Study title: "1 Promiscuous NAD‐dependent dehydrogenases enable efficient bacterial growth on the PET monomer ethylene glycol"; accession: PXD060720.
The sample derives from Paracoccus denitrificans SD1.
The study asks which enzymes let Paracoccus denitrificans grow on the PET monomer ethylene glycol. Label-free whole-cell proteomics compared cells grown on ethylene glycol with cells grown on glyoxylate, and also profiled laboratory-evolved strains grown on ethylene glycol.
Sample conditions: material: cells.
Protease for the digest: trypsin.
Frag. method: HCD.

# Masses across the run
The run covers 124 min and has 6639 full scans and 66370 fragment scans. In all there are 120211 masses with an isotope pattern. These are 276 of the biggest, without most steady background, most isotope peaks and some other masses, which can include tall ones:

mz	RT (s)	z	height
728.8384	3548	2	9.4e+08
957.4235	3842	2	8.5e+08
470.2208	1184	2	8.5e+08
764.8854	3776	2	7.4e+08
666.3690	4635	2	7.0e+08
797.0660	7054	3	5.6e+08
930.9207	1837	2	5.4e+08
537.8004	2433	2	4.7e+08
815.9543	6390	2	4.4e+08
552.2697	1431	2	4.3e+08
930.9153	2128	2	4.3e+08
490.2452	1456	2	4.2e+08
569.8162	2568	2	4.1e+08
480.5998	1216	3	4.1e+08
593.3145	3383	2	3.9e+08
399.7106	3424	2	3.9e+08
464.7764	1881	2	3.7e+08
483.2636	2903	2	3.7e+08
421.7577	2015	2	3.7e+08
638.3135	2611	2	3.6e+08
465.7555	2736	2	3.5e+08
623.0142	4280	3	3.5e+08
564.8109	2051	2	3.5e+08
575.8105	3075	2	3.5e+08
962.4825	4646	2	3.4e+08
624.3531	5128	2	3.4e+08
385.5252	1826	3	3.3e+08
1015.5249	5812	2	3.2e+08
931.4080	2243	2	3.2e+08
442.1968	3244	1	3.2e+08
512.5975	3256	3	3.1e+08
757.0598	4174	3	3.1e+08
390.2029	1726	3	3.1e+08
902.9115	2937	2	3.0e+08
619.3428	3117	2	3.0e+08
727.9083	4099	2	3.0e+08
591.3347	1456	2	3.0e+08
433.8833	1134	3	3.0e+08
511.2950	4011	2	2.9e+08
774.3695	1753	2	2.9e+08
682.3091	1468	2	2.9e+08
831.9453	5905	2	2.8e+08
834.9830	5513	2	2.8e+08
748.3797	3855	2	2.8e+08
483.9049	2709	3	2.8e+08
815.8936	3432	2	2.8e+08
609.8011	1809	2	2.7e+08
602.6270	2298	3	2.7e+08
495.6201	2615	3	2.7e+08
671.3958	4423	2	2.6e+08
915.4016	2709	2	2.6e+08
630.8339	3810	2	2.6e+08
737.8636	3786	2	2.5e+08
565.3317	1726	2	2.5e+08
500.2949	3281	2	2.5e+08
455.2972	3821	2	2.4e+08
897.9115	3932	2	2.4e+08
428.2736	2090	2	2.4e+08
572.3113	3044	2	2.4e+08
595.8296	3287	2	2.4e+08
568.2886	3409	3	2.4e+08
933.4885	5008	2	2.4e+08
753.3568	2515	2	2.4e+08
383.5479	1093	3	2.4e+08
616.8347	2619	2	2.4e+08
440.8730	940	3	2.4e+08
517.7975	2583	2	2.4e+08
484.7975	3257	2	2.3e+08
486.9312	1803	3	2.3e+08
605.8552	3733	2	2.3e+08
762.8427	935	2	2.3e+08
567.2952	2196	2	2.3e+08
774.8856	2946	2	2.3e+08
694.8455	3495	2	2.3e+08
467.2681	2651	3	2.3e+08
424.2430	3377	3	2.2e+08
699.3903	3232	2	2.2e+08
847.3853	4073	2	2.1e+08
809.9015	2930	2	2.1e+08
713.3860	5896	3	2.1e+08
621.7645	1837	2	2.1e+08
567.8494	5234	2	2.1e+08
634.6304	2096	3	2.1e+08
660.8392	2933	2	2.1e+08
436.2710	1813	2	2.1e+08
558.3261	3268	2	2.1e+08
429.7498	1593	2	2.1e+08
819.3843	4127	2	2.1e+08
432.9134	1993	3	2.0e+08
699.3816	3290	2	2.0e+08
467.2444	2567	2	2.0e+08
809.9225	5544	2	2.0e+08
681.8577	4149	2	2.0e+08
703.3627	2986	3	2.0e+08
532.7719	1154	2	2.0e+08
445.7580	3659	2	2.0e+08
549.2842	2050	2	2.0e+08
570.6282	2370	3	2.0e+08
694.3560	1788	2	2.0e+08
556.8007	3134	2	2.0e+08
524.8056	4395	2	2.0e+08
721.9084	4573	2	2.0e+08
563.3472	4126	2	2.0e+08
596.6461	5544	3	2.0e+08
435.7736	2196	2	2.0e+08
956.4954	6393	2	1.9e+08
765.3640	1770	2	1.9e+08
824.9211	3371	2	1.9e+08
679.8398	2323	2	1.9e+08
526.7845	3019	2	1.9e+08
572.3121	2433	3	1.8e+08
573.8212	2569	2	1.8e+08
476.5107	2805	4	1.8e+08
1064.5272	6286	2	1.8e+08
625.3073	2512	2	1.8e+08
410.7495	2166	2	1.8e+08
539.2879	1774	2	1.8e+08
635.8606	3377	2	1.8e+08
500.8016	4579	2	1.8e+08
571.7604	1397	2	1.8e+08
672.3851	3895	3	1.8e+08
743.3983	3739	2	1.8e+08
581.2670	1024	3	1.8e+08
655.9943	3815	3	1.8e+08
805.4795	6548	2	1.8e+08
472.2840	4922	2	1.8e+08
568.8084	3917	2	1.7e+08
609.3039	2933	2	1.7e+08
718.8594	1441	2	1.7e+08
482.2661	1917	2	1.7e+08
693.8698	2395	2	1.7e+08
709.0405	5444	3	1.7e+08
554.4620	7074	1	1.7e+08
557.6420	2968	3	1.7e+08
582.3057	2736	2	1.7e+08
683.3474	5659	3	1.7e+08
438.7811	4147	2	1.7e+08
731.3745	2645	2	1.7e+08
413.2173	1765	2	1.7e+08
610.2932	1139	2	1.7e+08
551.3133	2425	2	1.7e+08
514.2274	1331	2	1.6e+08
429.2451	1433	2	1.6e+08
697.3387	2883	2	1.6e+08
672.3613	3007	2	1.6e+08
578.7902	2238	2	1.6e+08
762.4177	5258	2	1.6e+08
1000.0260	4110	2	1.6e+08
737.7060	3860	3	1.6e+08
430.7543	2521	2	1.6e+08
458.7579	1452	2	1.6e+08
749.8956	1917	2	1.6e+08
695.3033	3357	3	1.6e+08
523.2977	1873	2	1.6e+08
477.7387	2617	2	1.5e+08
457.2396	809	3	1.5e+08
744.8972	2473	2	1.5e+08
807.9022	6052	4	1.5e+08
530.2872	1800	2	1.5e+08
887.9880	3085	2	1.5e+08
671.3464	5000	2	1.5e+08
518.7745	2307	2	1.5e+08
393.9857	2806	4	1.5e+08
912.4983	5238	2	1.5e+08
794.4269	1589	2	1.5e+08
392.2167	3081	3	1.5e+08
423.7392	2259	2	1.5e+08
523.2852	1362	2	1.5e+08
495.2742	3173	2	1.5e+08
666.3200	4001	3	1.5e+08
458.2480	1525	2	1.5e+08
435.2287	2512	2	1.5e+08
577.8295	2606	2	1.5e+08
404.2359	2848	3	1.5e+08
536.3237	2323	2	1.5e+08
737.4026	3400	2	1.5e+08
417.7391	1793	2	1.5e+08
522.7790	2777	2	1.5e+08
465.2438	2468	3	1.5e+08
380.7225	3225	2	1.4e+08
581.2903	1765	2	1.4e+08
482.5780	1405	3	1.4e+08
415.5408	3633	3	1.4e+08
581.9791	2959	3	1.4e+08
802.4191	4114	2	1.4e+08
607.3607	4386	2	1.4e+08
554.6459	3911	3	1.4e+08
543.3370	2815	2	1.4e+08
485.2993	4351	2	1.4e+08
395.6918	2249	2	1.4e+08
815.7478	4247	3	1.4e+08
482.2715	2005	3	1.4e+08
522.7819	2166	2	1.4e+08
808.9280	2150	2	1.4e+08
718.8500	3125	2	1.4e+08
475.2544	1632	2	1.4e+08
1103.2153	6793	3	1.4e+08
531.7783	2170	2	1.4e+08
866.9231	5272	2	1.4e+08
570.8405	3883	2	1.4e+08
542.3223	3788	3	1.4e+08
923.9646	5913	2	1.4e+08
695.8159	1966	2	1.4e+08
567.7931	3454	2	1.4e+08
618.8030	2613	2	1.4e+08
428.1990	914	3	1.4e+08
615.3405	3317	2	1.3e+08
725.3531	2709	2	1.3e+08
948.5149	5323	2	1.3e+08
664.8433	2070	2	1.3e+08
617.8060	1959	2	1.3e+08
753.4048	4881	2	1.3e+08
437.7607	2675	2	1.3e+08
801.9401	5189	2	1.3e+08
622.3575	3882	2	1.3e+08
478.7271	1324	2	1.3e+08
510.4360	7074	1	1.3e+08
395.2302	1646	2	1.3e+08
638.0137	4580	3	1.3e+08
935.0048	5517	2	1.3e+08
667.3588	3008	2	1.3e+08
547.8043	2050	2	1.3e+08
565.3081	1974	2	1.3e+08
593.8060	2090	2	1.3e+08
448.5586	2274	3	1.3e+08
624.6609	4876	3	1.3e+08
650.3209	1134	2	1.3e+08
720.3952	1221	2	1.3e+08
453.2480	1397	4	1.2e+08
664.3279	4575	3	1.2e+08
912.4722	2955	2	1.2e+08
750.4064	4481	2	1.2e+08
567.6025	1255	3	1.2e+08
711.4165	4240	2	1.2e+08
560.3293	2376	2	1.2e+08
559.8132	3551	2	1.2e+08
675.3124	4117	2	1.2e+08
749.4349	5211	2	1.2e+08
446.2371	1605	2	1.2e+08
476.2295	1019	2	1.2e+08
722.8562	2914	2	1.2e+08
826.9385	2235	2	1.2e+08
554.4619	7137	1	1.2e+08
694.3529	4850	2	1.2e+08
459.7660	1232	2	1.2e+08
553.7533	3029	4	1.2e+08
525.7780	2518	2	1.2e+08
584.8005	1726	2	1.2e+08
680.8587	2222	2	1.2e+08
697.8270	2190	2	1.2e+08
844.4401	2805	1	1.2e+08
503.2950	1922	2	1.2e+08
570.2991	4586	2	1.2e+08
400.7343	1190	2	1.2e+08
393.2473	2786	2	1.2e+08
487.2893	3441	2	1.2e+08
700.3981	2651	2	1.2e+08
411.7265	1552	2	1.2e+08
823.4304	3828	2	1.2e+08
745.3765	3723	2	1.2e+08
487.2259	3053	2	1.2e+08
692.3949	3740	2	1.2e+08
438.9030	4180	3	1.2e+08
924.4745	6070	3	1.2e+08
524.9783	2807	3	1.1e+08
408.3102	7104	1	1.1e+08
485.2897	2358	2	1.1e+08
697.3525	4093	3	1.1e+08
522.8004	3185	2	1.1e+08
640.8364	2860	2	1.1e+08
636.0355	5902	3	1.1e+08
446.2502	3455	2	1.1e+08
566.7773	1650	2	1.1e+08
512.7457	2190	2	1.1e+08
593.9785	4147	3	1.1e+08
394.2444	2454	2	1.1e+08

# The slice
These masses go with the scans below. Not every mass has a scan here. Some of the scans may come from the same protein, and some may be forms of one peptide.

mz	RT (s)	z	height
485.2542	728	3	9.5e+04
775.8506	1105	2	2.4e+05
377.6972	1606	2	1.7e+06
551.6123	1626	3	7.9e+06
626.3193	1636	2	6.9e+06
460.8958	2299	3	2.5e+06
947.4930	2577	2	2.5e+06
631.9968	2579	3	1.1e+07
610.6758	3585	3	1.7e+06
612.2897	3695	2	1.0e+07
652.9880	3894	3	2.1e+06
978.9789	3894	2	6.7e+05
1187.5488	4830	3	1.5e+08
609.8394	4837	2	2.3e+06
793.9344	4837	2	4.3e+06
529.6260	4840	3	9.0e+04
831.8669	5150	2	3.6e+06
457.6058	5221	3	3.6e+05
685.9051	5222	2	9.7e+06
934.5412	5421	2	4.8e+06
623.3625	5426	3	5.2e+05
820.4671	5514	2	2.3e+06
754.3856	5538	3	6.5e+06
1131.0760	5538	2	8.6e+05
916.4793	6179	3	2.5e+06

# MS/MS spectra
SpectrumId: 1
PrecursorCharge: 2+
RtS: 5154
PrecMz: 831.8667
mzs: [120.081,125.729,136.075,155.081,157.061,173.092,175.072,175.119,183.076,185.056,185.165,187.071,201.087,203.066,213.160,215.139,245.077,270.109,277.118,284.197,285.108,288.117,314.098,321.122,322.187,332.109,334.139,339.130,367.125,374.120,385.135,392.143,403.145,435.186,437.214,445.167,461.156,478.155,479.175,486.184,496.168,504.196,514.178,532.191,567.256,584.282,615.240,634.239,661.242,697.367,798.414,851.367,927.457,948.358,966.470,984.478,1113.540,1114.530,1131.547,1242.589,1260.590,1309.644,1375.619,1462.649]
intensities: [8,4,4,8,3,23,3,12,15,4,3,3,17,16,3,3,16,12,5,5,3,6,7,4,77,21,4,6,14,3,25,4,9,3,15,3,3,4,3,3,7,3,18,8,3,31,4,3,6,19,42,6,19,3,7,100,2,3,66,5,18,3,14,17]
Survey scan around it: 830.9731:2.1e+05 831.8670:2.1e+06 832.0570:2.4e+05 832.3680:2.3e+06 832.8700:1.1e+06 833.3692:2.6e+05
Peak identities: 120.081 = imm F | 173.092 = a2 | 175.072 = int SD-CO | 175.119 = y1 | 183.076 = b2-H2O | 185.056 = int SD-H2O | 187.071 = int GE | 201.087 = b2 | 203.066 = int SD | 215.139 = int TI | 245.077 = int DE | 270.109 = b3-H2O | 277.118 = int EF | 288.117 = b3 | 314.098 = int SDE-H2O | 322.187 = y2 | 332.109 = int SDE | 334.139 = int EFG | 385.135 = b4-H2O | 392.143 = int DEF | 403.145 = b4 | 435.186 = int FGET | 437.214 = y3 | 479.175 = int SDEF | 504.196 = a5 | 514.178 = b5-H2O | 532.191 = b5 | 567.256 = y4-NH3 | 584.282 = y4 | 661.242 = b6-H2O | 697.367 = y5 | 798.414 = y6 | 927.457 = y7 | 948.358 = b9-H2O | 966.470 = y8-H2O | 984.478 = y8 | 1113.540 = y9-H2O | 1114.530 = y9-NH3 | 1131.547 = y9 | 1242.589 = y10-H2O | 1260.590 = y10 | 1375.619 = y11 | 1462.649 = y12
Sequence: EASDEFGETIFDFR
Posterior probability: 99%
Alternative assignments: -
Protein: ParB/Sulfiredoxin domain-containing protein (Pden_3840, A1B8R2)

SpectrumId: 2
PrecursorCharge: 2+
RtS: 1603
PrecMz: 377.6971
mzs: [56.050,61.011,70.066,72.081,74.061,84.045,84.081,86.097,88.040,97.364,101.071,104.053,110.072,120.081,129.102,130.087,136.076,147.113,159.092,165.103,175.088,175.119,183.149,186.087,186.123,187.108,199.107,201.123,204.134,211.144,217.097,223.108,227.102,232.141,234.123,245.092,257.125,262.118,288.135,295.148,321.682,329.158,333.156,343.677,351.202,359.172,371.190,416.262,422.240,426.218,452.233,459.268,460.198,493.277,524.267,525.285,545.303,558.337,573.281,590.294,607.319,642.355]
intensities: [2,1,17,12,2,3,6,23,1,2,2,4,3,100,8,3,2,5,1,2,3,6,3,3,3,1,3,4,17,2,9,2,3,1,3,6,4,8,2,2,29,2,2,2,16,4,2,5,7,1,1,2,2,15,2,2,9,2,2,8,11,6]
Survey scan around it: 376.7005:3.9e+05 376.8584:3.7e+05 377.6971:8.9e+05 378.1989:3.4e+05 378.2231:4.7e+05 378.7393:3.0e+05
Peak identities: 84.081 = imm K-NH3 | 120.081 = imm F | 129.102 = y1-H2O | 130.087 = y1-NH3 | 147.113 = y1 | 186.087 = int NA | 186.123 = y2-H2O | 187.108 = y2-NH3 | 204.134 = y2 | 234.123 = a2 | 245.092 = b2-NH3 | 257.125 = int NAA | 262.118 = b2 | 333.156 = b3 | 351.202 = y3 | 422.240 = y4 | 493.277 = y5 | 590.294 = y6-NH3 | 607.319 = y6
Sequence: FNAAFGK
Posterior probability: 99%
Alternative assignments: -
Protein: ParB/Sulfiredoxin domain-containing protein (Pden_3840, A1B8R2)

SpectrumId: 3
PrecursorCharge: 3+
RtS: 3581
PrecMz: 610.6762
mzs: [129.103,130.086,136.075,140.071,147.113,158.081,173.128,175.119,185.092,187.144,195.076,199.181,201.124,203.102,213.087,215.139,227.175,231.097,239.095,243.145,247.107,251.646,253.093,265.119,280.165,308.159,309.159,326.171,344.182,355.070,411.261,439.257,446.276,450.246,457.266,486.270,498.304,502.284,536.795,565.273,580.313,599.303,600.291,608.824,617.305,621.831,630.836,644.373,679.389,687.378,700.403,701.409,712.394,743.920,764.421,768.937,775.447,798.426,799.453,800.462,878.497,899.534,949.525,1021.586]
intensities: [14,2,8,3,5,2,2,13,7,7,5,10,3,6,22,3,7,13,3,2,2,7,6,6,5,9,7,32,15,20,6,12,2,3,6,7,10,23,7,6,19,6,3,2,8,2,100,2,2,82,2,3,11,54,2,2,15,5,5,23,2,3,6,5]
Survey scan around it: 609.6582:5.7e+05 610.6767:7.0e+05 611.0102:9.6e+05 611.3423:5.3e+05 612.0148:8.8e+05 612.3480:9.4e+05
Peak identities: 175.119 = y1 | 187.144 = int TI-CO | 199.181 = int IL-CO | 203.102 = a2 | 213.087 = b2-H2O | 215.139 = int TI | 227.175 = int IL | 231.097 = b2 | 251.646 = y4++ | 309.159 = y5++ | 326.171 = b3-H2O | 344.182 = b3 | 439.257 = b4-H2O | 457.266 = b4 | 486.270 = y9++ | 502.284 = y4 | 536.795 = y10++ | 580.313 = y11++ | 617.305 = y5 | 621.831 = y12-H2O++ | 630.836 = y12++ | 687.378 = y13++ | 743.920 = y14++ | 798.426 = y7-NH3 | 800.462 = y15++
Sequence: ETILITSTGVVVN(deam)GNRR
Posterior probability: 99%
Alternative assignments: -
Protein: ParB/Sulfiredoxin domain-containing protein (Pden_3840, A1B8R2)

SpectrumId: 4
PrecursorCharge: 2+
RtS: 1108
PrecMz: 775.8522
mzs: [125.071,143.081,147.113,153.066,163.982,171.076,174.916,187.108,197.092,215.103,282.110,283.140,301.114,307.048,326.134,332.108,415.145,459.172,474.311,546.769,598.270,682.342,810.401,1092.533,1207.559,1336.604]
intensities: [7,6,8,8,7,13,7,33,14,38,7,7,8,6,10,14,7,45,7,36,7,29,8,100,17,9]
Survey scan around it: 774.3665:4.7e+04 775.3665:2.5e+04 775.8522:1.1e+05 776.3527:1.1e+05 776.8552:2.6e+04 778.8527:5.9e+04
Peak identities: none made
Sequence: unknown

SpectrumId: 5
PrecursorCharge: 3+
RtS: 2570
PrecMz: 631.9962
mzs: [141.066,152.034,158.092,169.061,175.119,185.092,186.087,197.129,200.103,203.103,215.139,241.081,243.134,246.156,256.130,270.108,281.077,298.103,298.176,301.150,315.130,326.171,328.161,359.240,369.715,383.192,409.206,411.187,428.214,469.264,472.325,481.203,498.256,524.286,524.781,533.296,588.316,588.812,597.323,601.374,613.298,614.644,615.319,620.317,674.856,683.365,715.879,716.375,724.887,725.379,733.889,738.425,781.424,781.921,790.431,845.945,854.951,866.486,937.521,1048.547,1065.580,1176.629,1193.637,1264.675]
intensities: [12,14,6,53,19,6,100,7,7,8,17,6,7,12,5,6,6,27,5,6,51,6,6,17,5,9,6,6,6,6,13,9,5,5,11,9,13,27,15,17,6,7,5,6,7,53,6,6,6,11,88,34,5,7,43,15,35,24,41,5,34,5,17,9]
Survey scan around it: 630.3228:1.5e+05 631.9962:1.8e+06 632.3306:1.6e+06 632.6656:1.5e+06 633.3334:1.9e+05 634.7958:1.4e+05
Peak identities: 158.092 = a2 | 169.061 = b2-NH3 | 175.119 = y1 | 185.092 = int TT-H2O | 186.087 = b2 | 197.129 = int LT-H2O | 200.103 = int AQ | 203.103 = int TT | 215.139 = int LT | 243.134 = int EL | 246.156 = y2 | 298.103 = b3-NH3 | 301.150 = int TAQ | 315.130 = b3 | 328.161 = int AQQ | 359.240 = y3 | 369.715 = y6++ | 411.187 = b4-NH3 | 428.214 = b4 | 469.264 = y8++ | 472.325 = y4 | 524.286 = y9-H2O++ | 524.781 = y9-NH3++ | 533.296 = y9++ | 588.316 = y10-H2O++ | 588.812 = y10-NH3++ | 597.323 = y10++ | 674.856 = y12-NH3++ | 683.365 = y12++ | 724.887 = y13-H2O++ | 725.379 = y13-NH3++ | 733.889 = y13++ | 738.425 = y6 | 781.424 = y14-H2O++ | 781.921 = y14-NH3++ | 790.431 = y14++ | 845.945 = y15-H2O++ | 854.951 = y15++ | 866.486 = y7 | 937.521 = y8 | 1048.547 = y9-NH3 | 1065.580 = y9 | 1193.637 = y10 | 1264.675 = y11
Sequence: GQELTTAQQAQHEILAR
Posterior probability: 99%
Alternative assignments: -
Protein: ParB/Sulfiredoxin domain-containing protein (Pden_3840, A1B8R2)

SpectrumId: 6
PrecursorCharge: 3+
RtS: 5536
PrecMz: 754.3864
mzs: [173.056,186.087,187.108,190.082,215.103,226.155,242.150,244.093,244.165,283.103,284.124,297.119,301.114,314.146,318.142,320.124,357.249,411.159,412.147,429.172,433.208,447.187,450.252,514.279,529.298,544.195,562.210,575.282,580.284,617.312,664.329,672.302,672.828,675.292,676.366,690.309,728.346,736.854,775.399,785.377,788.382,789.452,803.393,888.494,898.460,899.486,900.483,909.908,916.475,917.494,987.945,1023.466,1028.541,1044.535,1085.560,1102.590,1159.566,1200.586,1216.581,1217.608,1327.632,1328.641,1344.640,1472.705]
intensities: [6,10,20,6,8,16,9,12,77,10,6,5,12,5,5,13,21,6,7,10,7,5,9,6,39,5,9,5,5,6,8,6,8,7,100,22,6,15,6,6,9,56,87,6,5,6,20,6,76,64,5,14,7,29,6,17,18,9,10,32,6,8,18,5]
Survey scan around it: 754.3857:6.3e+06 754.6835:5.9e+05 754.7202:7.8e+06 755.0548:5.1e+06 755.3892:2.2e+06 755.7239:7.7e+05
Peak identities: 173.056 = int DG | 186.087 = int GQ | 226.155 = b2 | 242.150 = int LQ | 244.093 = int QD | 244.165 = y2 | 284.124 = int PGE | 301.114 = int QDG | 314.146 = int GQQ | 320.124 = int FGD | 357.249 = y3 | 429.172 = int QDGQ | 433.208 = int IFGD | 447.187 = int PGEY | 450.252 = y8-H2O++ | 514.279 = y9-H2O++ | 529.298 = y5 | 562.210 = int PGEYD | 575.282 = b5 | 580.284 = b10++ | 664.329 = y12-H2O++ | 672.302 = b6-H2O | 672.828 = b12++ | 676.366 = y6 | 690.309 = b6 | 728.346 = b13-NH3++ | 736.854 = b13++ | 775.399 = a7 | 785.377 = b7-H2O | 789.452 = y7 | 803.393 = b7 | 898.460 = b8-H2O | 900.483 = y8-NH3 | 916.475 = b8 | 1028.541 = y9-NH3 | 1044.535 = b9 | 1085.560 = y10-NH3 | 1102.590 = y10 | 1159.566 = b10 | 1200.586 = y11-NH3 | 1216.581 = b11 | 1217.608 = y11 | 1328.641 = y12-NH3 | 1344.640 = b12 | 1472.705 = b13
Sequence: KPGEYDLLQDGQQIFGDLPK
Posterior probability: 99%
Alternative assignments: -
Protein: ParB/Sulfiredoxin domain-containing protein (Pden_3840, A1B8R2)

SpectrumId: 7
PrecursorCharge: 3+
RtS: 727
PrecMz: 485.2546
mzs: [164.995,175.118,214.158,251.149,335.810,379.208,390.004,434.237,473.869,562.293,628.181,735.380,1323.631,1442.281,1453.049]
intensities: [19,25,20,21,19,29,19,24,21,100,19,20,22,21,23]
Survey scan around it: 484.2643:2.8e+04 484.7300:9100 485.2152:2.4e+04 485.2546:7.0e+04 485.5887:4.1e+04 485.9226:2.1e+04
Peak identities: 175.118 = y1 | 251.149 = b2 | 379.208 = b3 | 434.237 = y4 | 562.293 = y6 | 1323.631 = y13-NH3
Sequence: LHQIGQSQGATSAR
Posterior probability: 90%
Alternative assignments: -
Protein: Protein tyrosine phosphatase (Pden_0216, A1AYI6)

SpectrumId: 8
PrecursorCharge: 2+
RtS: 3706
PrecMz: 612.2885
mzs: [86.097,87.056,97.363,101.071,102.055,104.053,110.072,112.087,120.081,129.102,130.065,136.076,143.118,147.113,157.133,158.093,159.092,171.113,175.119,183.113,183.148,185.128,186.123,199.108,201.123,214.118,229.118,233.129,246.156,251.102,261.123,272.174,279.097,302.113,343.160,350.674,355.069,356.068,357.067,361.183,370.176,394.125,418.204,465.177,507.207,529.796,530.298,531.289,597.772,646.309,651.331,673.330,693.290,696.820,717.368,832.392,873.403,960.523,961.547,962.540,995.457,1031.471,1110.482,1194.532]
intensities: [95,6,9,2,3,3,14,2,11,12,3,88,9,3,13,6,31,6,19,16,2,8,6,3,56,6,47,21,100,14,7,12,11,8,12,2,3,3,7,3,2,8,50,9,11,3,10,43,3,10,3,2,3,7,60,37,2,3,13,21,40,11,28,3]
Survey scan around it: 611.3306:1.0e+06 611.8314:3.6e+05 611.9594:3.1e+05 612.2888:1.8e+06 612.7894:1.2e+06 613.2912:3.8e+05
Peak identities: 86.097 = imm L/I | 112.087 = imm R-NH3 | 136.076 = imm Y | 143.118 = int IG-CO | 158.093 = y1-NH3 | 159.092 = imm W | 171.113 = int IG | 175.119 = y1 | 201.123 = a2 | 229.118 = b2 | 246.156 = y2 | 251.102 = int DY-CO | 279.097 = int DY | 302.113 = int DW | 350.674 = y6-NH3++ | 361.183 = y3 | 394.125 = int DYD | 418.204 = y4 | 465.177 = int YDW | 507.207 = b4 | 531.289 = y5 | 693.290 = b5 | 717.368 = y6 | 832.392 = y7 | 995.457 = y8 | 1110.482 = y9
Sequence: LDYDWIGDAR
Posterior probability: 99%
Alternative assignments: -
Protein: ParB/Sulfiredoxin domain-containing protein (Pden_3840, A1B8R2)

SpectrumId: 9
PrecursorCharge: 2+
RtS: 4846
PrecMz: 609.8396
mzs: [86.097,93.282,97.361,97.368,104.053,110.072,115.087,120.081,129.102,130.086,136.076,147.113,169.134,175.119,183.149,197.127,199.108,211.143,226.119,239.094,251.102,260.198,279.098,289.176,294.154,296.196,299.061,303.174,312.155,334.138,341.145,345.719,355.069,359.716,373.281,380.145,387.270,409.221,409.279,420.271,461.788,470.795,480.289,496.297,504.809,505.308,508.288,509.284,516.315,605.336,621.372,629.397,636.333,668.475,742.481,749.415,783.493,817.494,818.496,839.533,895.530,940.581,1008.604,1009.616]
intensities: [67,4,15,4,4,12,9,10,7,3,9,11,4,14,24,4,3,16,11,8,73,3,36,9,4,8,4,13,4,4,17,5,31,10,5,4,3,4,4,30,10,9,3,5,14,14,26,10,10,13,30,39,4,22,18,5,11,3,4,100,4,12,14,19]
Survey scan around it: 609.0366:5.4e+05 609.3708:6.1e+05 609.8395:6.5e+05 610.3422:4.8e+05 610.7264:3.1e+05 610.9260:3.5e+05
Peak identities: 86.097 = imm L/I | 136.076 = imm Y | 175.119 = y1 | 183.149 = int PI-CO | 199.108 = int TP | 211.143 = int PI | 251.102 = a2 | 279.098 = b2 | 380.145 = b3 | 387.270 = y3 | 420.271 = y7++ | 461.788 = y8-H2O++ | 470.795 = y8++ | 516.315 = y4 | 629.397 = y5 | 742.481 = y6 | 839.533 = y7 | 940.581 = y8
Sequence: DYTPIIEVLR
Posterior probability: 99%
Alternative assignments: -
Protein: ParB/Sulfiredoxin domain-containing protein (Pden_3840, A1B8R2)
Further peaks fit a co-eluting peptide: ITHGVIPVPQDPVVLLK/3 at m/z 609.04, with 147.113 = y1 | 260.198 = y2 | 373.281 = y3 | 409.221 = b4 | 508.288 = b5 | 621.372 = b6 | 668.475 = y6 | 783.493 = y7 | 817.494 = b8 | 1008.604 = y9

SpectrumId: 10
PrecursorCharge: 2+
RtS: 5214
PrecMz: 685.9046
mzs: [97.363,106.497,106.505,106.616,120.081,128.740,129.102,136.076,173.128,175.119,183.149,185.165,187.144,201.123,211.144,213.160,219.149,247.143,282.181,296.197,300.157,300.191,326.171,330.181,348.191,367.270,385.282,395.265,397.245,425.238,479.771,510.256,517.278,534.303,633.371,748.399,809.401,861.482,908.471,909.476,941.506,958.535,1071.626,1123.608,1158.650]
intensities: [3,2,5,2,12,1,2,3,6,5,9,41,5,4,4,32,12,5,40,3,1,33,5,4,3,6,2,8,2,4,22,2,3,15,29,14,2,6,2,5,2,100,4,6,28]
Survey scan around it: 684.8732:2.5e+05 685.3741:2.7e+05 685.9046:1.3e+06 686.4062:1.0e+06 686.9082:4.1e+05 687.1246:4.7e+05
Peak identities: 136.076 = imm Y | 173.128 = int IS-CO | 175.119 = y1 | 183.149 = int LP-CO | 185.165 = a2 | 201.123 = int IS | 211.144 = int LP | 213.160 = b2 | 282.181 = b3-H2O | 296.197 = int VPV | 300.191 = b3 | 326.171 = int PID | 395.265 = b4-H2O | 425.238 = int PIDV | 479.771 = y8++ | 517.278 = y4-NH3 | 534.303 = y4 | 633.371 = y5 | 748.399 = y6 | 861.482 = y7 | 941.506 = y8-NH3 | 958.535 = y8 | 1071.626 = y9 | 1158.650 = y10
Sequence: VISLPIDVPVYR
Posterior probability: 99%
Alternative assignments: -
Protein: ParB/Sulfiredoxin domain-containing protein (Pden_3840, A1B8R2)

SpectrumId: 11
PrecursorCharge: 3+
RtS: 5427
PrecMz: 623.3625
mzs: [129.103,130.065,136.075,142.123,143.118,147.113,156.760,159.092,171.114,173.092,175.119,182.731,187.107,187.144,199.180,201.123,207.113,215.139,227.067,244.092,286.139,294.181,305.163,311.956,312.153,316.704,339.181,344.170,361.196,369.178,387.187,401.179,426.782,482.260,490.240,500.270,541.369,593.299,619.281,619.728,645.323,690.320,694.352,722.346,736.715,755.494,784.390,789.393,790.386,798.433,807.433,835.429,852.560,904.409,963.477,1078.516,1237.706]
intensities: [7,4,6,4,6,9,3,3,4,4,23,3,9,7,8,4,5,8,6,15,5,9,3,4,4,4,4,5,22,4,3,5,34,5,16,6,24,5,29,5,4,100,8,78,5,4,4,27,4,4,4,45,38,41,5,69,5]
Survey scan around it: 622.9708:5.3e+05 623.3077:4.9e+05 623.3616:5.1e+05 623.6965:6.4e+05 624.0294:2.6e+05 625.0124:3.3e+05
Peak identities: 129.103 = y1-H2O | 147.113 = y1 | 187.144 = y3++ | 215.139 = b2 | 426.782 = y8++ | 482.260 = b5-H2O | 500.270 = b5 | 541.369 = y5 | 755.494 = y7 | 852.560 = y8 | 1237.706 = y13-H2O
Sequence: ITGIDISSAGTPTLPAILK
Posterior probability: 90%
Alternative assignments: -
Protein: ParB/Sulfiredoxin domain-containing protein (Pden_3840, A1B8R2)

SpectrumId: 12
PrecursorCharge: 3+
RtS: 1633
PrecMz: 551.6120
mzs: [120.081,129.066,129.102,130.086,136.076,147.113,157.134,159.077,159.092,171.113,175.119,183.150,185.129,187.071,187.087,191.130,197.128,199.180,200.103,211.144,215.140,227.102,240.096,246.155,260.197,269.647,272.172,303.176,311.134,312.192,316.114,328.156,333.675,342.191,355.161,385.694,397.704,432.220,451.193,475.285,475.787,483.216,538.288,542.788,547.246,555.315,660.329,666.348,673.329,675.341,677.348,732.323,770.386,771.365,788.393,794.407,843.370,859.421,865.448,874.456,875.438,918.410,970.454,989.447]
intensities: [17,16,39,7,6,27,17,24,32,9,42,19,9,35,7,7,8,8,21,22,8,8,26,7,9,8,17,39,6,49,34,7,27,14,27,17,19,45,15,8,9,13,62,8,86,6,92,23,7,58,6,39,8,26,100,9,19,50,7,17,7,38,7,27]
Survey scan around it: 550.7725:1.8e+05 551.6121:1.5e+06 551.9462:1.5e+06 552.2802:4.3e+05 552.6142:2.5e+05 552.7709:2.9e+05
Peak identities: none made
Sequence: not identified

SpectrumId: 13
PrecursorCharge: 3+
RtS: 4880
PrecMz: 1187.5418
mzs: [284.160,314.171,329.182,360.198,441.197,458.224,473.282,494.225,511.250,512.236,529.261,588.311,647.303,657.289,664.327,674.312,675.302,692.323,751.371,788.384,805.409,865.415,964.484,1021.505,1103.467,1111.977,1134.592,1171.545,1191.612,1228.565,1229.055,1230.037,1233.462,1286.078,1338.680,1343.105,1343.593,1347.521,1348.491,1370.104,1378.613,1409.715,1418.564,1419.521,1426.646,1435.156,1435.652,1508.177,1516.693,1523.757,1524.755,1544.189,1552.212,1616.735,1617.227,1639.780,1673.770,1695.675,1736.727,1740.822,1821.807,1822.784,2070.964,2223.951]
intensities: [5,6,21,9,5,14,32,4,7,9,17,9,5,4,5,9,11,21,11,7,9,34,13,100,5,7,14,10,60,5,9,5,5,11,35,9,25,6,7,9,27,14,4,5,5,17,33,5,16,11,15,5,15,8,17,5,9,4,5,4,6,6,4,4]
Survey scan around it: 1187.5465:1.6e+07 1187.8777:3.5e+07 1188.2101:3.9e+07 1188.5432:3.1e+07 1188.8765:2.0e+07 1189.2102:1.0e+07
Peak identities: none made
Sequence: not identified

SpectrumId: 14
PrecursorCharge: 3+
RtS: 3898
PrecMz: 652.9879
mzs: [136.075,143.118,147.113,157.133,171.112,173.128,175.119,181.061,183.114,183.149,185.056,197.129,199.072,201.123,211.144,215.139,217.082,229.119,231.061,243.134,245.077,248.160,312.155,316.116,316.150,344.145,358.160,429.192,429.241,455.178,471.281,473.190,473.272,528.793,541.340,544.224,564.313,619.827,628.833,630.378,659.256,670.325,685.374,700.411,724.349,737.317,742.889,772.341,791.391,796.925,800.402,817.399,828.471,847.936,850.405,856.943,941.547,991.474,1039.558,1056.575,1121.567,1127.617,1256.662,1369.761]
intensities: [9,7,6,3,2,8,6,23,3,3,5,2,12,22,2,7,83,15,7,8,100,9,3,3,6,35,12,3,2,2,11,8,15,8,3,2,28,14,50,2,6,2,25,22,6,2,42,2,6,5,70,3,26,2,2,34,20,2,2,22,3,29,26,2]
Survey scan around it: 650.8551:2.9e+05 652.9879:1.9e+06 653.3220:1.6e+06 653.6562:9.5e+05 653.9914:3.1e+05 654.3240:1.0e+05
Peak identities: 147.113 = y1 | 201.123 = int ID-CO | 215.139 = int EI-CO | 217.082 = a2 | 229.119 = int ID | 231.061 = int DD | 243.134 = int EI | 245.077 = b2 | 248.160 = y2 | 316.116 = int EAD | 344.145 = int IDD | 358.160 = b3 | 455.178 = b4-H2O | 471.281 = y8++ | 473.190 = b4 | 473.272 = y4 | 528.793 = y9++ | 564.313 = y10++ | 619.827 = y11-H2O++ | 628.833 = y11++ | 685.374 = y12++ | 700.411 = y6 | 742.889 = y13++ | 791.391 = y14-H2O++ | 800.402 = y14++ | 828.471 = y7 | 847.936 = y15-H2O++ | 856.943 = y15++ | 941.547 = y8 | 1039.558 = y9-NH3 | 1056.575 = y9 | 1127.617 = y10 | 1256.662 = y11
Sequence: DEIDDIEADLQARPQTK
Posterior probability: 99%
Alternative assignments: -
Protein: ParB/Sulfiredoxin domain-containing protein (Pden_3840, A1B8R2)

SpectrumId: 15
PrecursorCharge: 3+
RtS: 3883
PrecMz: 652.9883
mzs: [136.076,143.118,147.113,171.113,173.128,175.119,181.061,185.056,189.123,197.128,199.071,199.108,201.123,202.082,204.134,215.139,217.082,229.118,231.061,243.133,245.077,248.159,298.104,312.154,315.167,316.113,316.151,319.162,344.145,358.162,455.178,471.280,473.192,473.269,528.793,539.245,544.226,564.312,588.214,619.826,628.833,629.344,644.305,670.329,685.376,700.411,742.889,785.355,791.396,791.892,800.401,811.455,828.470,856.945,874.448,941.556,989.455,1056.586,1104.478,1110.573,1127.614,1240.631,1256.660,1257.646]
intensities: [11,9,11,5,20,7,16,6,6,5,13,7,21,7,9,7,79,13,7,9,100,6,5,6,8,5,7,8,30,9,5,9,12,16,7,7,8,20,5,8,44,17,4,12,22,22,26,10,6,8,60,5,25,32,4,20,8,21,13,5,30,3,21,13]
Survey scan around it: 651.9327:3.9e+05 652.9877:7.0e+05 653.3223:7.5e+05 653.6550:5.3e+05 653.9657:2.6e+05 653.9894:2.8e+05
The same precursor as scan 14 and at about the same time. The peaks in common include that scan's y10, y10++, y11, y11++, y12++, y13++, y14++ and y15++.
Peak identities: 147.113 = y1 | 201.123 = int ID-CO | 215.139 = int EI-CO | 217.082 = a2 | 229.118 = int ID | 231.061 = int DD | 243.133 = int EI | 245.077 = b2 | 248.159 = y2 | 298.104 = int EAD-H2O | 316.113 = int EAD | 344.145 = int IDD | 358.162 = b3 | 455.178 = b4-H2O | 471.280 = y8++ | 473.192 = b4 | 473.269 = y4 | 528.793 = y9++ | 564.312 = y10++ | 588.214 = b5 | 619.826 = y11-H2O++ | 628.833 = y11++ | 685.376 = y12++ | 700.411 = y6 | 742.889 = y13++ | 791.396 = y14-H2O++ | 791.892 = y14-NH3++ | 800.401 = y14++ | 828.470 = y7 | 856.945 = y15++ | 941.556 = y8 | 1056.586 = y9 | 1127.614 = y10 | 1256.660 = y11
Sequence: DEIDDIEADLQARPQTK
Posterior probability: 99%
Alternative assignments: -
Protein: ParB/Sulfiredoxin domain-containing protein (Pden_3840, A1B8R2)

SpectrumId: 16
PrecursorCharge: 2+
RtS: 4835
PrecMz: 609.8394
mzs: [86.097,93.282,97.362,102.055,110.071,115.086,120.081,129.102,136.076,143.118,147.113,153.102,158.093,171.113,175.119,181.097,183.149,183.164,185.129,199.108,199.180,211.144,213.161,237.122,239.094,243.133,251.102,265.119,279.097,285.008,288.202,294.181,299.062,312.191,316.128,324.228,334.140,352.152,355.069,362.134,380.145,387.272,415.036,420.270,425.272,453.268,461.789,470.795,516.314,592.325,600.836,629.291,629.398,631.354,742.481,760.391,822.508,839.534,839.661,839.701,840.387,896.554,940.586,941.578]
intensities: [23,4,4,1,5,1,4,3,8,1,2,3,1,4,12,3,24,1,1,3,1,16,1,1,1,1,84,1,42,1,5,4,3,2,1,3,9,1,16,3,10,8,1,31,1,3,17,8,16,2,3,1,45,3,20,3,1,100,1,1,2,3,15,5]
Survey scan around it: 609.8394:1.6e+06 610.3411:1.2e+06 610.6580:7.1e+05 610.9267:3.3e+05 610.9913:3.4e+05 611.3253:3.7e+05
Same precursor as scan 9 and at about the same time. The peaks in common include that scan's y3, y4, y5, y6, y7, y7++, y8 and y8++.
Peak identities: 86.097 = imm L/I | 102.055 = imm E | 136.076 = imm Y | 158.093 = y1-NH3 | 171.113 = int TP-CO | 175.119 = y1 | 181.097 = int TP-H2O | 183.149 = int PI-CO | 199.108 = int TP | 211.144 = int PI | 213.161 = int VL | 237.122 = int YT-CO | 243.133 = int IE | 251.102 = a2 | 265.119 = int YT | 279.097 = b2 | 288.202 = y2 | 294.181 = int TPI-H2O | 312.191 = int TPI | 324.228 = int PII | 352.152 = a3 | 362.134 = b3-H2O | 380.145 = b3 | 387.272 = y3 | 420.270 = y7++ | 453.268 = int PIIE | 461.789 = y8-H2O++ | 470.795 = y8++ | 516.314 = y4 | 600.836 = precursor-H2O++ | 629.398 = y5 | 742.481 = y6 | 822.508 = y7-NH3 | 839.534 = y7 | 940.586 = y8
Sequence: DYTPIIEVLR
Posterior probability: 99%
Alternative assignments: -
Protein: ParB/Sulfiredoxin domain-containing protein (Pden_3840, A1B8R2)

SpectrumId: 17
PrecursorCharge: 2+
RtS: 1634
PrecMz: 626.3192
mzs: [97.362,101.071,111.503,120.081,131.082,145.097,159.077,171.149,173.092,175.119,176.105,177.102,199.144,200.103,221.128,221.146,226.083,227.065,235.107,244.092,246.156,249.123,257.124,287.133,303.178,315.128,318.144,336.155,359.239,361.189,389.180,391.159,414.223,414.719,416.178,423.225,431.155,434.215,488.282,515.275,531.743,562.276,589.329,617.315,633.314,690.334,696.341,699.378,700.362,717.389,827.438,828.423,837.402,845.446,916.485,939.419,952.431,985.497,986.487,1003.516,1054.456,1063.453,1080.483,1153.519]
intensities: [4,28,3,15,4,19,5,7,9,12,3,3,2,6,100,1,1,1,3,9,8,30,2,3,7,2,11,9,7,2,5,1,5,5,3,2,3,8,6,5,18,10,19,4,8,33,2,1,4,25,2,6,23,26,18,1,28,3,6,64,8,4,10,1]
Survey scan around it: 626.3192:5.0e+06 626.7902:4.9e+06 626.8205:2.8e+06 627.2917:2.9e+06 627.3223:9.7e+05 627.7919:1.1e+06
Peak identities: 101.071 = imm Q | 120.081 = imm F | 131.082 = int SA-CO | 159.077 = int SA | 175.119 = y1 | 200.103 = int AQ | 221.128 = a2 | 235.107 = int FS | 246.156 = y2 | 249.123 = b2 | 257.124 = int QQ | 287.133 = int SAQ | 318.144 = b3-H2O | 336.155 = b3 | 359.239 = y3 | 389.180 = b4-H2O | 414.223 = y7-H2O++ | 423.225 = y7++ | 488.282 = y4 | 589.329 = y5 | 617.315 = precursor-H2O++ | 699.378 = y6-H2O | 700.362 = y6-NH3 | 717.389 = y6 | 827.438 = y7-H2O | 828.423 = y7-NH3 | 845.446 = y7 | 916.485 = y8 | 985.497 = y9-H2O | 986.487 = y9-NH3 | 1003.516 = y9
Sequence: TFSAQQTEIAR
Posterior probability: 99%
Alternative assignments: -
Protein: ParB/Sulfiredoxin domain-containing protein (Pden_3840, A1B8R2)
Further peaks fit a co-eluting peptide: TAQDFGAQMGAR/2 at m/z 626.79, with 173.092 = b2 | 303.178 = y3 | 416.178 = b4 | 434.215 = y4 | 562.276 = y5 | 633.314 = y6 | 690.334 = y7 | 837.402 = y8 | 952.431 = y9 | 1080.483 = y10

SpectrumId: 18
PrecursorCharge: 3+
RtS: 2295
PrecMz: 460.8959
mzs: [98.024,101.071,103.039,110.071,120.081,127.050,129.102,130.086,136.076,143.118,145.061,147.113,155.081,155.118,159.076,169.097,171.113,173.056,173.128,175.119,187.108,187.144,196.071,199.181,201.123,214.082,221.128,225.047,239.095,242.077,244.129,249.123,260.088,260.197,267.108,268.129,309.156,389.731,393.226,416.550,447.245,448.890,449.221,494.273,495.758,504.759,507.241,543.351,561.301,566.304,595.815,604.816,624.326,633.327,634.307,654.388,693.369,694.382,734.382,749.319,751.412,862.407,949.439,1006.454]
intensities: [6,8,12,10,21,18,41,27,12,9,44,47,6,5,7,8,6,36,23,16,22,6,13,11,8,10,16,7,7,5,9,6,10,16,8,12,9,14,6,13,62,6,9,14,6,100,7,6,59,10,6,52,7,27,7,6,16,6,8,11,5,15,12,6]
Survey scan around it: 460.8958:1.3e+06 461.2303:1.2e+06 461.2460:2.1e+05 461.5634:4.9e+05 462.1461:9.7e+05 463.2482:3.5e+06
Peak identities: 120.081 = imm F | 129.102 = y1-H2O | 130.086 = y1-NH3 | 145.061 = a2 | 147.113 = y1 | 173.056 = b2 | 173.128 = int SL-CO | 201.123 = int SL | 221.128 = int FT-CO | 242.077 = b3-H2O | 249.123 = int FT | 260.088 = b3 | 260.197 = y2 | 389.731 = y6++ | 447.245 = y7++ | 495.758 = y8-H2O++ | 504.759 = y8++ | 561.301 = y9++ | 595.815 = y10-H2O++ | 604.816 = y10++ | 624.326 = y11-H2O++ | 633.327 = y11++
Sequence: DGSLDDRFTNIK
Posterior probability: 99%
Alternative assignments: -
Protein: ParB/Sulfiredoxin domain-containing protein (Pden_3840, A1B8R2)

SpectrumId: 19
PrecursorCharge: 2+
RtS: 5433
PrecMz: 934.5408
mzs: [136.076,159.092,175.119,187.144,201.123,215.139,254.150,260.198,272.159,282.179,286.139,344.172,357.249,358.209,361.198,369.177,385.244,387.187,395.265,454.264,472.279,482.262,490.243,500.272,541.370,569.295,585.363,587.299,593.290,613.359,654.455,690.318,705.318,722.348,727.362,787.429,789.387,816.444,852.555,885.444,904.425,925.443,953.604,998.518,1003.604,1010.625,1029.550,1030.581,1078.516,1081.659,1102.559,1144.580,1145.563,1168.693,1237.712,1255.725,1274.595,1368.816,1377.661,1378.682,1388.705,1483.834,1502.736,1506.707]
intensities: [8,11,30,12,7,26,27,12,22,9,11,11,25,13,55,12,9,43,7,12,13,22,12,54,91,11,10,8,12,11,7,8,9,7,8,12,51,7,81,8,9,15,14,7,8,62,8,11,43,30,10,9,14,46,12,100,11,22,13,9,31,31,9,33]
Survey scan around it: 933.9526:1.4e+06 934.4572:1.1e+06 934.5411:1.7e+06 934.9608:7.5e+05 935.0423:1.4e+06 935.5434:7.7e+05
The same neutral mass as scan 11, at another charge and at about the same time. Recurring here: that scan's b2, b5, y5 and y8.
Peak identities: 187.144 = a2 | 201.123 = int IS | 215.139 = b2 | 254.150 = b3-H2O | 260.198 = y2 | 272.159 = b3 | 282.179 = int LPA | 286.139 = int GID | 357.249 = a4 | 385.244 = b4 | 387.187 = int TGID | 395.265 = int LPAI | 472.279 = a5 | 482.262 = b5-H2O | 500.272 = b5 | 541.370 = y5 | 585.363 = a6 | 613.359 = b6 | 654.455 = y6 | 852.555 = y8 | 953.604 = y9 | 998.518 = b11-H2O | 1010.625 = y10 | 1081.659 = y11 | 1168.693 = y12 | 1237.712 = y13-H2O | 1255.725 = y13 | 1368.816 = y14 | 1483.834 = y15
Sequence: ITGIDISSAGTPTLPAILK
Posterior probability: 99%
Alternative assignments: -
Protein: ParB/Sulfiredoxin domain-containing protein (Pden_3840, A1B8R2)

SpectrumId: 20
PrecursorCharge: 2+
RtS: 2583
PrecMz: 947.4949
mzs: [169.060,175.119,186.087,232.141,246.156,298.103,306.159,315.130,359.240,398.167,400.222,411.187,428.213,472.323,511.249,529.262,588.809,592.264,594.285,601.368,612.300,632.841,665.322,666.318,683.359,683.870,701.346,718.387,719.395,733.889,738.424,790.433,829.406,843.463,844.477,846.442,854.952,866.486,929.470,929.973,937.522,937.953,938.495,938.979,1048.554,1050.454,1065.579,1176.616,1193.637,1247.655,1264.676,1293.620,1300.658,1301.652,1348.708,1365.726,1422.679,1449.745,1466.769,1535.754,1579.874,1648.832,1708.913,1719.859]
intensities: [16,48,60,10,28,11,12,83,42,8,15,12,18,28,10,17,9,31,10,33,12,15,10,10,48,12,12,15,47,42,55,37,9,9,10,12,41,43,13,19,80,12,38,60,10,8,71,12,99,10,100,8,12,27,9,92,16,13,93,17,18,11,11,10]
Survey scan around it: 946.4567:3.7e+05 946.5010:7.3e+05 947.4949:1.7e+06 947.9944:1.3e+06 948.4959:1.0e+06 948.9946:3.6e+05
Same neutral mass as scan 5, at another charge and at about the same time. Recurring here: scan 5's y8, y9, y10, y11, y12++, y13++, y14++ and y15++.
Peak identities: 169.060 = b2-NH3 | 175.119 = y1 | 186.087 = b2 | 246.156 = y2 | 298.103 = b3-NH3 | 315.130 = b3 | 359.240 = y3 | 400.222 = a4 | 411.187 = b4-NH3 | 428.213 = b4 | 472.323 = y4 | 511.249 = b5-H2O | 529.262 = b5 | 588.809 = y10-NH3++ | 601.368 = y5 | 612.300 = b6-H2O | 632.841 = y11++ | 683.359 = y12++ | 701.346 = b7 | 733.889 = y13++ | 738.424 = y6 | 790.433 = y14++ | 829.406 = b8 | 846.442 = y15-NH3++ | 854.952 = y15++ | 866.486 = y7 | 937.522 = y8 | 938.495 = precursor-H2O++ | 938.979 = precursor-NH3++ | 1048.554 = y9-NH3 | 1065.579 = y9 | 1176.616 = y10-NH3 | 1193.637 = y10 | 1247.655 = y11-NH3 | 1264.676 = y11 | 1293.620 = b12 | 1348.708 = y12-NH3 | 1365.726 = y12 | 1449.745 = y13-NH3 | 1466.769 = y13 | 1535.754 = b14 | 1648.832 = b15 | 1708.913 = y15 | 1719.859 = b16
Sequence: GQELTTAQQAQHEILAR
Posterior probability: 99%
Alternative assignments: -
Protein: ParB/Sulfiredoxin domain-containing protein (Pden_3840, A1B8R2)

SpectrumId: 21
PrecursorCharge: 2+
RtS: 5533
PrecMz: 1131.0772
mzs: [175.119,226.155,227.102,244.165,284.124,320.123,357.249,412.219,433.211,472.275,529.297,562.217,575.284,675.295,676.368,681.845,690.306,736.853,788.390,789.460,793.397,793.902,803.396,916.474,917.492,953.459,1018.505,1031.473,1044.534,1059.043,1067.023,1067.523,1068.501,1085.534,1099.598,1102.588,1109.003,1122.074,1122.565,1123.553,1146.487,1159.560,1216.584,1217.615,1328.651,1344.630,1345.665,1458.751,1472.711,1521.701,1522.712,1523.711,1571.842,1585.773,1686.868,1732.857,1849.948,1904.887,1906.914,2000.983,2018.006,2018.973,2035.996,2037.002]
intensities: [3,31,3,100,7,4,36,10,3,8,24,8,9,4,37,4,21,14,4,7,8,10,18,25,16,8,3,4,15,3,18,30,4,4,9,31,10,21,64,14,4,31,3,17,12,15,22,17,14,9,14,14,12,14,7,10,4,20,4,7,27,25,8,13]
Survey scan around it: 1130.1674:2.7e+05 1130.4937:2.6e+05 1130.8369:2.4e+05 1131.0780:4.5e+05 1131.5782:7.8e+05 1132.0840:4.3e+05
The same neutral mass as scan 6, at another charge and at about the same time. The peaks in common include scan 6's b13++, y2, y3, y5, y6, y7, y10 and y11.
Peak identities: 226.155 = b2 | 244.165 = y2 | 284.124 = int PGE | 320.123 = int FGD | 357.249 = y3 | 412.219 = b4 | 433.211 = int IFGD | 472.275 = y4 | 529.297 = y5 | 562.217 = int PGEYD | 575.284 = b5 | 675.295 = int PGEYDL | 676.368 = y6 | 690.306 = b6 | 736.853 = b13++ | 789.460 = y7 | 793.397 = b14++ | 793.902 = b14++ M+1 | 803.396 = b7 | 916.474 = b8 | 917.492 = y8 | 1018.505 = y18++ | 1044.534 = b9 | 1067.023 = y19++ | 1067.523 = y19++ M+1 | 1102.588 = y10 | 1122.074 = precursor-H2O++ | 1122.565 = precursor-NH3++ | 1159.560 = b10 | 1216.584 = b11 | 1217.615 = y11 | 1328.651 = y12-NH3 | 1344.630 = b12 | 1345.665 = y12 | 1458.751 = y13 | 1472.711 = b13 | 1571.842 = y14 | 1585.773 = b14 | 1686.868 = y15 | 1732.857 = b15 | 1849.948 = y16 | 1904.887 = b17 | 2000.983 = b18-NH3 | 2018.006 = b18 | 2018.973 = y18-NH3 | 2035.996 = y18 | 2037.002 = y18 M+1
Sequence: KPGEYDLLQDGQQIFGDLPK
Posterior probability: 99%
Alternative assignments: -
Protein: ParB/Sulfiredoxin domain-containing protein (Pden_3840, A1B8R2)

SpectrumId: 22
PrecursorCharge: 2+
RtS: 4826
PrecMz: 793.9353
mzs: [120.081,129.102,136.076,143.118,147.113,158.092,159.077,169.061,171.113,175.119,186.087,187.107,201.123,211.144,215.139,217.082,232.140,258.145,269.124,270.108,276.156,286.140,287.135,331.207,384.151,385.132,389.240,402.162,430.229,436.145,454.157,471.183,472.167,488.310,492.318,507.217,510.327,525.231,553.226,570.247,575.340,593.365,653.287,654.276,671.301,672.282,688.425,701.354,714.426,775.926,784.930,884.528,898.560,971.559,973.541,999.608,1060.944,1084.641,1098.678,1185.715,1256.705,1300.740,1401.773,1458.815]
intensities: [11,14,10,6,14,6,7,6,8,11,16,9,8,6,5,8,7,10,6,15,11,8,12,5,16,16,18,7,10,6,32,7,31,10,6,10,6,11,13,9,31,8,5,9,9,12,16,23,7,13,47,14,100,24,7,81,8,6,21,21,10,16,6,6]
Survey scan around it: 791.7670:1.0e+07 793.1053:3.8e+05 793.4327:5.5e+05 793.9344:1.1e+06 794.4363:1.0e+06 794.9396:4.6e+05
Peak identities: 129.102 = y1-H2O | 147.113 = y1 | 158.092 = a2 | 159.077 = int GT | 169.061 = b2-NH3 | 186.087 = b2 | 187.107 = int SV | 201.123 = int VT | 211.144 = int PI | 258.145 = y2-H2O | 269.124 = b3-H2O | 270.108 = b3-NH3 | 276.156 = y2 | 287.135 = b3 | 384.151 = b4-H2O | 385.132 = b4-NH3 | 389.240 = y3 | 402.162 = b4 | 471.183 = b5-H2O | 472.167 = b5-NH3 | 488.310 = y4 | 510.327 = int PIISV | 570.247 = b6-H2O | 575.340 = y5 | 593.365 = y11++ | 671.301 = b7-H2O | 672.282 = b7-NH3 | 688.425 = y6 | 784.930 = precursor-H2O++ | 898.560 = y8 | 999.608 = y9 | 1098.678 = y10 | 1185.715 = y11 | 1300.740 = y12 | 1401.773 = y13 | 1458.815 = y14
Sequence: QGTDSVTPIISVLEK
Posterior probability: 99%
Alternative assignments: -
Protein: ParB/Sulfiredoxin domain-containing protein (Pden_3840, A1B8R2)
Further peaks fit a co-eluting peptide: DTLGDLSGLNAVVVGR/2 at m/z 793.43, with 175.119 = y1 | 217.082 = b2 | 232.140 = y2 | 331.207 = y3 | 714.426 = y7 | 884.528 = y9 | 971.559 = y10 | 1084.641 = y11 | 1256.705 = y13

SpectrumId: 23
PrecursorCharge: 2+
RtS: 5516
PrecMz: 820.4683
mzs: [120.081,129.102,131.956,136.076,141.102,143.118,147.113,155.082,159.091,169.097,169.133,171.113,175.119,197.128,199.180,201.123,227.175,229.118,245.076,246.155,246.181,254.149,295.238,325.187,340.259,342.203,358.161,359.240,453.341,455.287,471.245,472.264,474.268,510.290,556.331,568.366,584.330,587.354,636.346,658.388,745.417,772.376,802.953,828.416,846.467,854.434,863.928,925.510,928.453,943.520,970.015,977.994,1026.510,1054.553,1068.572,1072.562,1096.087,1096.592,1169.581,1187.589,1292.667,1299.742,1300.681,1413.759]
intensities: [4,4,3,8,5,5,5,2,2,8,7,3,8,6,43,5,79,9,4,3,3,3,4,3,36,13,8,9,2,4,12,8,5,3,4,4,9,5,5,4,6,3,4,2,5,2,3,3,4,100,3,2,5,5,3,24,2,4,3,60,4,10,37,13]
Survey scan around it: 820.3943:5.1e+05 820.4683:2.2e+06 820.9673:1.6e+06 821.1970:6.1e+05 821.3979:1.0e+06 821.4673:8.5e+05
Peak identities: 175.119 = y1 | 199.180 = a2 | 201.123 = int LD-CO | 227.175 = b2 | 229.118 = int LD | 245.076 = int DE | 246.155 = y2 | 340.259 = b3 | 342.203 = int LLD | 358.161 = int LDE | 359.240 = y3 | 453.341 = b4 | 455.287 = int LLLD | 471.245 = int LLDE | 472.264 = y9++ | 474.268 = y4 | 568.366 = b5 | 587.354 = y5 | 658.388 = y6 | 745.417 = y7 | 846.467 = y8 | 925.510 = y9-H2O | 943.520 = y9 | 1054.553 = y10-H2O | 1072.562 = y10 | 1169.581 = y11-H2O | 1187.589 = y11 | 1300.681 = y12 | 1413.759 = y13
Sequence: LLLLDEPTSALDLAR
Posterior probability: 99%
Alternative assignments: -
Protein: ABC transporter related protein (Pden_2569, A1B562)

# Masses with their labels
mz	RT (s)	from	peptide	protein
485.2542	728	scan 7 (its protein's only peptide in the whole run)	LHQIGQSQGATSAR	Protein tyrosine phosphatase (A1AYI6) (rests on one peptide)
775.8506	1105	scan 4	no label	-
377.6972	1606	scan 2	FNAAFGK	ParB/Sulfiredoxin domain-containing protein (A1B8R2)
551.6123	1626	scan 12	no label	-
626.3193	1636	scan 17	TFSAQQTEIAR	ParB/Sulfiredoxin domain-containing protein (A1B8R2)
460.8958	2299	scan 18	DGSLDDRFTNIK	ParB/Sulfiredoxin domain-containing protein (A1B8R2)
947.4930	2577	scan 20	GQELTTAQQAQHEILAR	ParB/Sulfiredoxin domain-containing protein (A1B8R2)
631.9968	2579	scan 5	GQELTTAQQAQHEILAR	ParB/Sulfiredoxin domain-containing protein (A1B8R2)
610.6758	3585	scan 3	ETILITSTGVVVN(deam)GNRR	ParB/Sulfiredoxin domain-containing protein (A1B8R2)
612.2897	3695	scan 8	LDYDWIGDAR	ParB/Sulfiredoxin domain-containing protein (A1B8R2)
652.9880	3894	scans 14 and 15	DEIDDIEADLQARPQTK	ParB/Sulfiredoxin domain-containing protein (A1B8R2)
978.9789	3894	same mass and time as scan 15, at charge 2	DEIDDIEADLQARPQTK	ParB/Sulfiredoxin domain-containing protein (A1B8R2)
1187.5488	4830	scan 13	no label	-
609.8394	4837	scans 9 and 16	DYTPIIEVLR	ParB/Sulfiredoxin domain-containing protein (A1B8R2)
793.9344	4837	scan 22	QGTDSVTPIISVLEK	ParB/Sulfiredoxin domain-containing protein (A1B8R2)
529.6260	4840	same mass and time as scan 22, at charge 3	QGTDSVTPIISVLEK	ParB/Sulfiredoxin domain-containing protein (A1B8R2)
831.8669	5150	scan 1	EASDEFGETIFDFR	ParB/Sulfiredoxin domain-containing protein (A1B8R2)
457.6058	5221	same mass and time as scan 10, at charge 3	VISLPIDVPVYR	ParB/Sulfiredoxin domain-containing protein (A1B8R2)
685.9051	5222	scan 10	VISLPIDVPVYR	ParB/Sulfiredoxin domain-containing protein (A1B8R2)
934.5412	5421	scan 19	ITGIDISSAGTPTLPAILK	ParB/Sulfiredoxin domain-containing protein (A1B8R2)
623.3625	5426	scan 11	ITGIDISSAGTPTLPAILK	ParB/Sulfiredoxin domain-containing protein (A1B8R2)
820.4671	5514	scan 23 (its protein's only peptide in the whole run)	LLLLDEPTSALDLAR	ABC transporter related protein (A1B562) (rests on one peptide)
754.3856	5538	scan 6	KPGEYDLLQDGQQIFGDLPK	ParB/Sulfiredoxin domain-containing protein (A1B8R2)
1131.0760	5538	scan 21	KPGEYDLLQDGQQIFGDLPK	ParB/Sulfiredoxin domain-containing protein (A1B8R2)
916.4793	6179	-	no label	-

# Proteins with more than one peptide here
- Scans 1, 2, 3, 5, 6, 8, 9, 10, 11, 14, 15, 16, 17, 18, 19, 20, 21 and 22: 13 peptides of ParB/Sulfiredoxin domain-containing protein (Pden_3840, A1B8R2). These scans cover residues 22-35, 43-54, 60-70, 81-97, 101-115, 120-136, 148-159, 170-196, 242-261, 295-301, 342-351 and 394-412 of its 443 residues.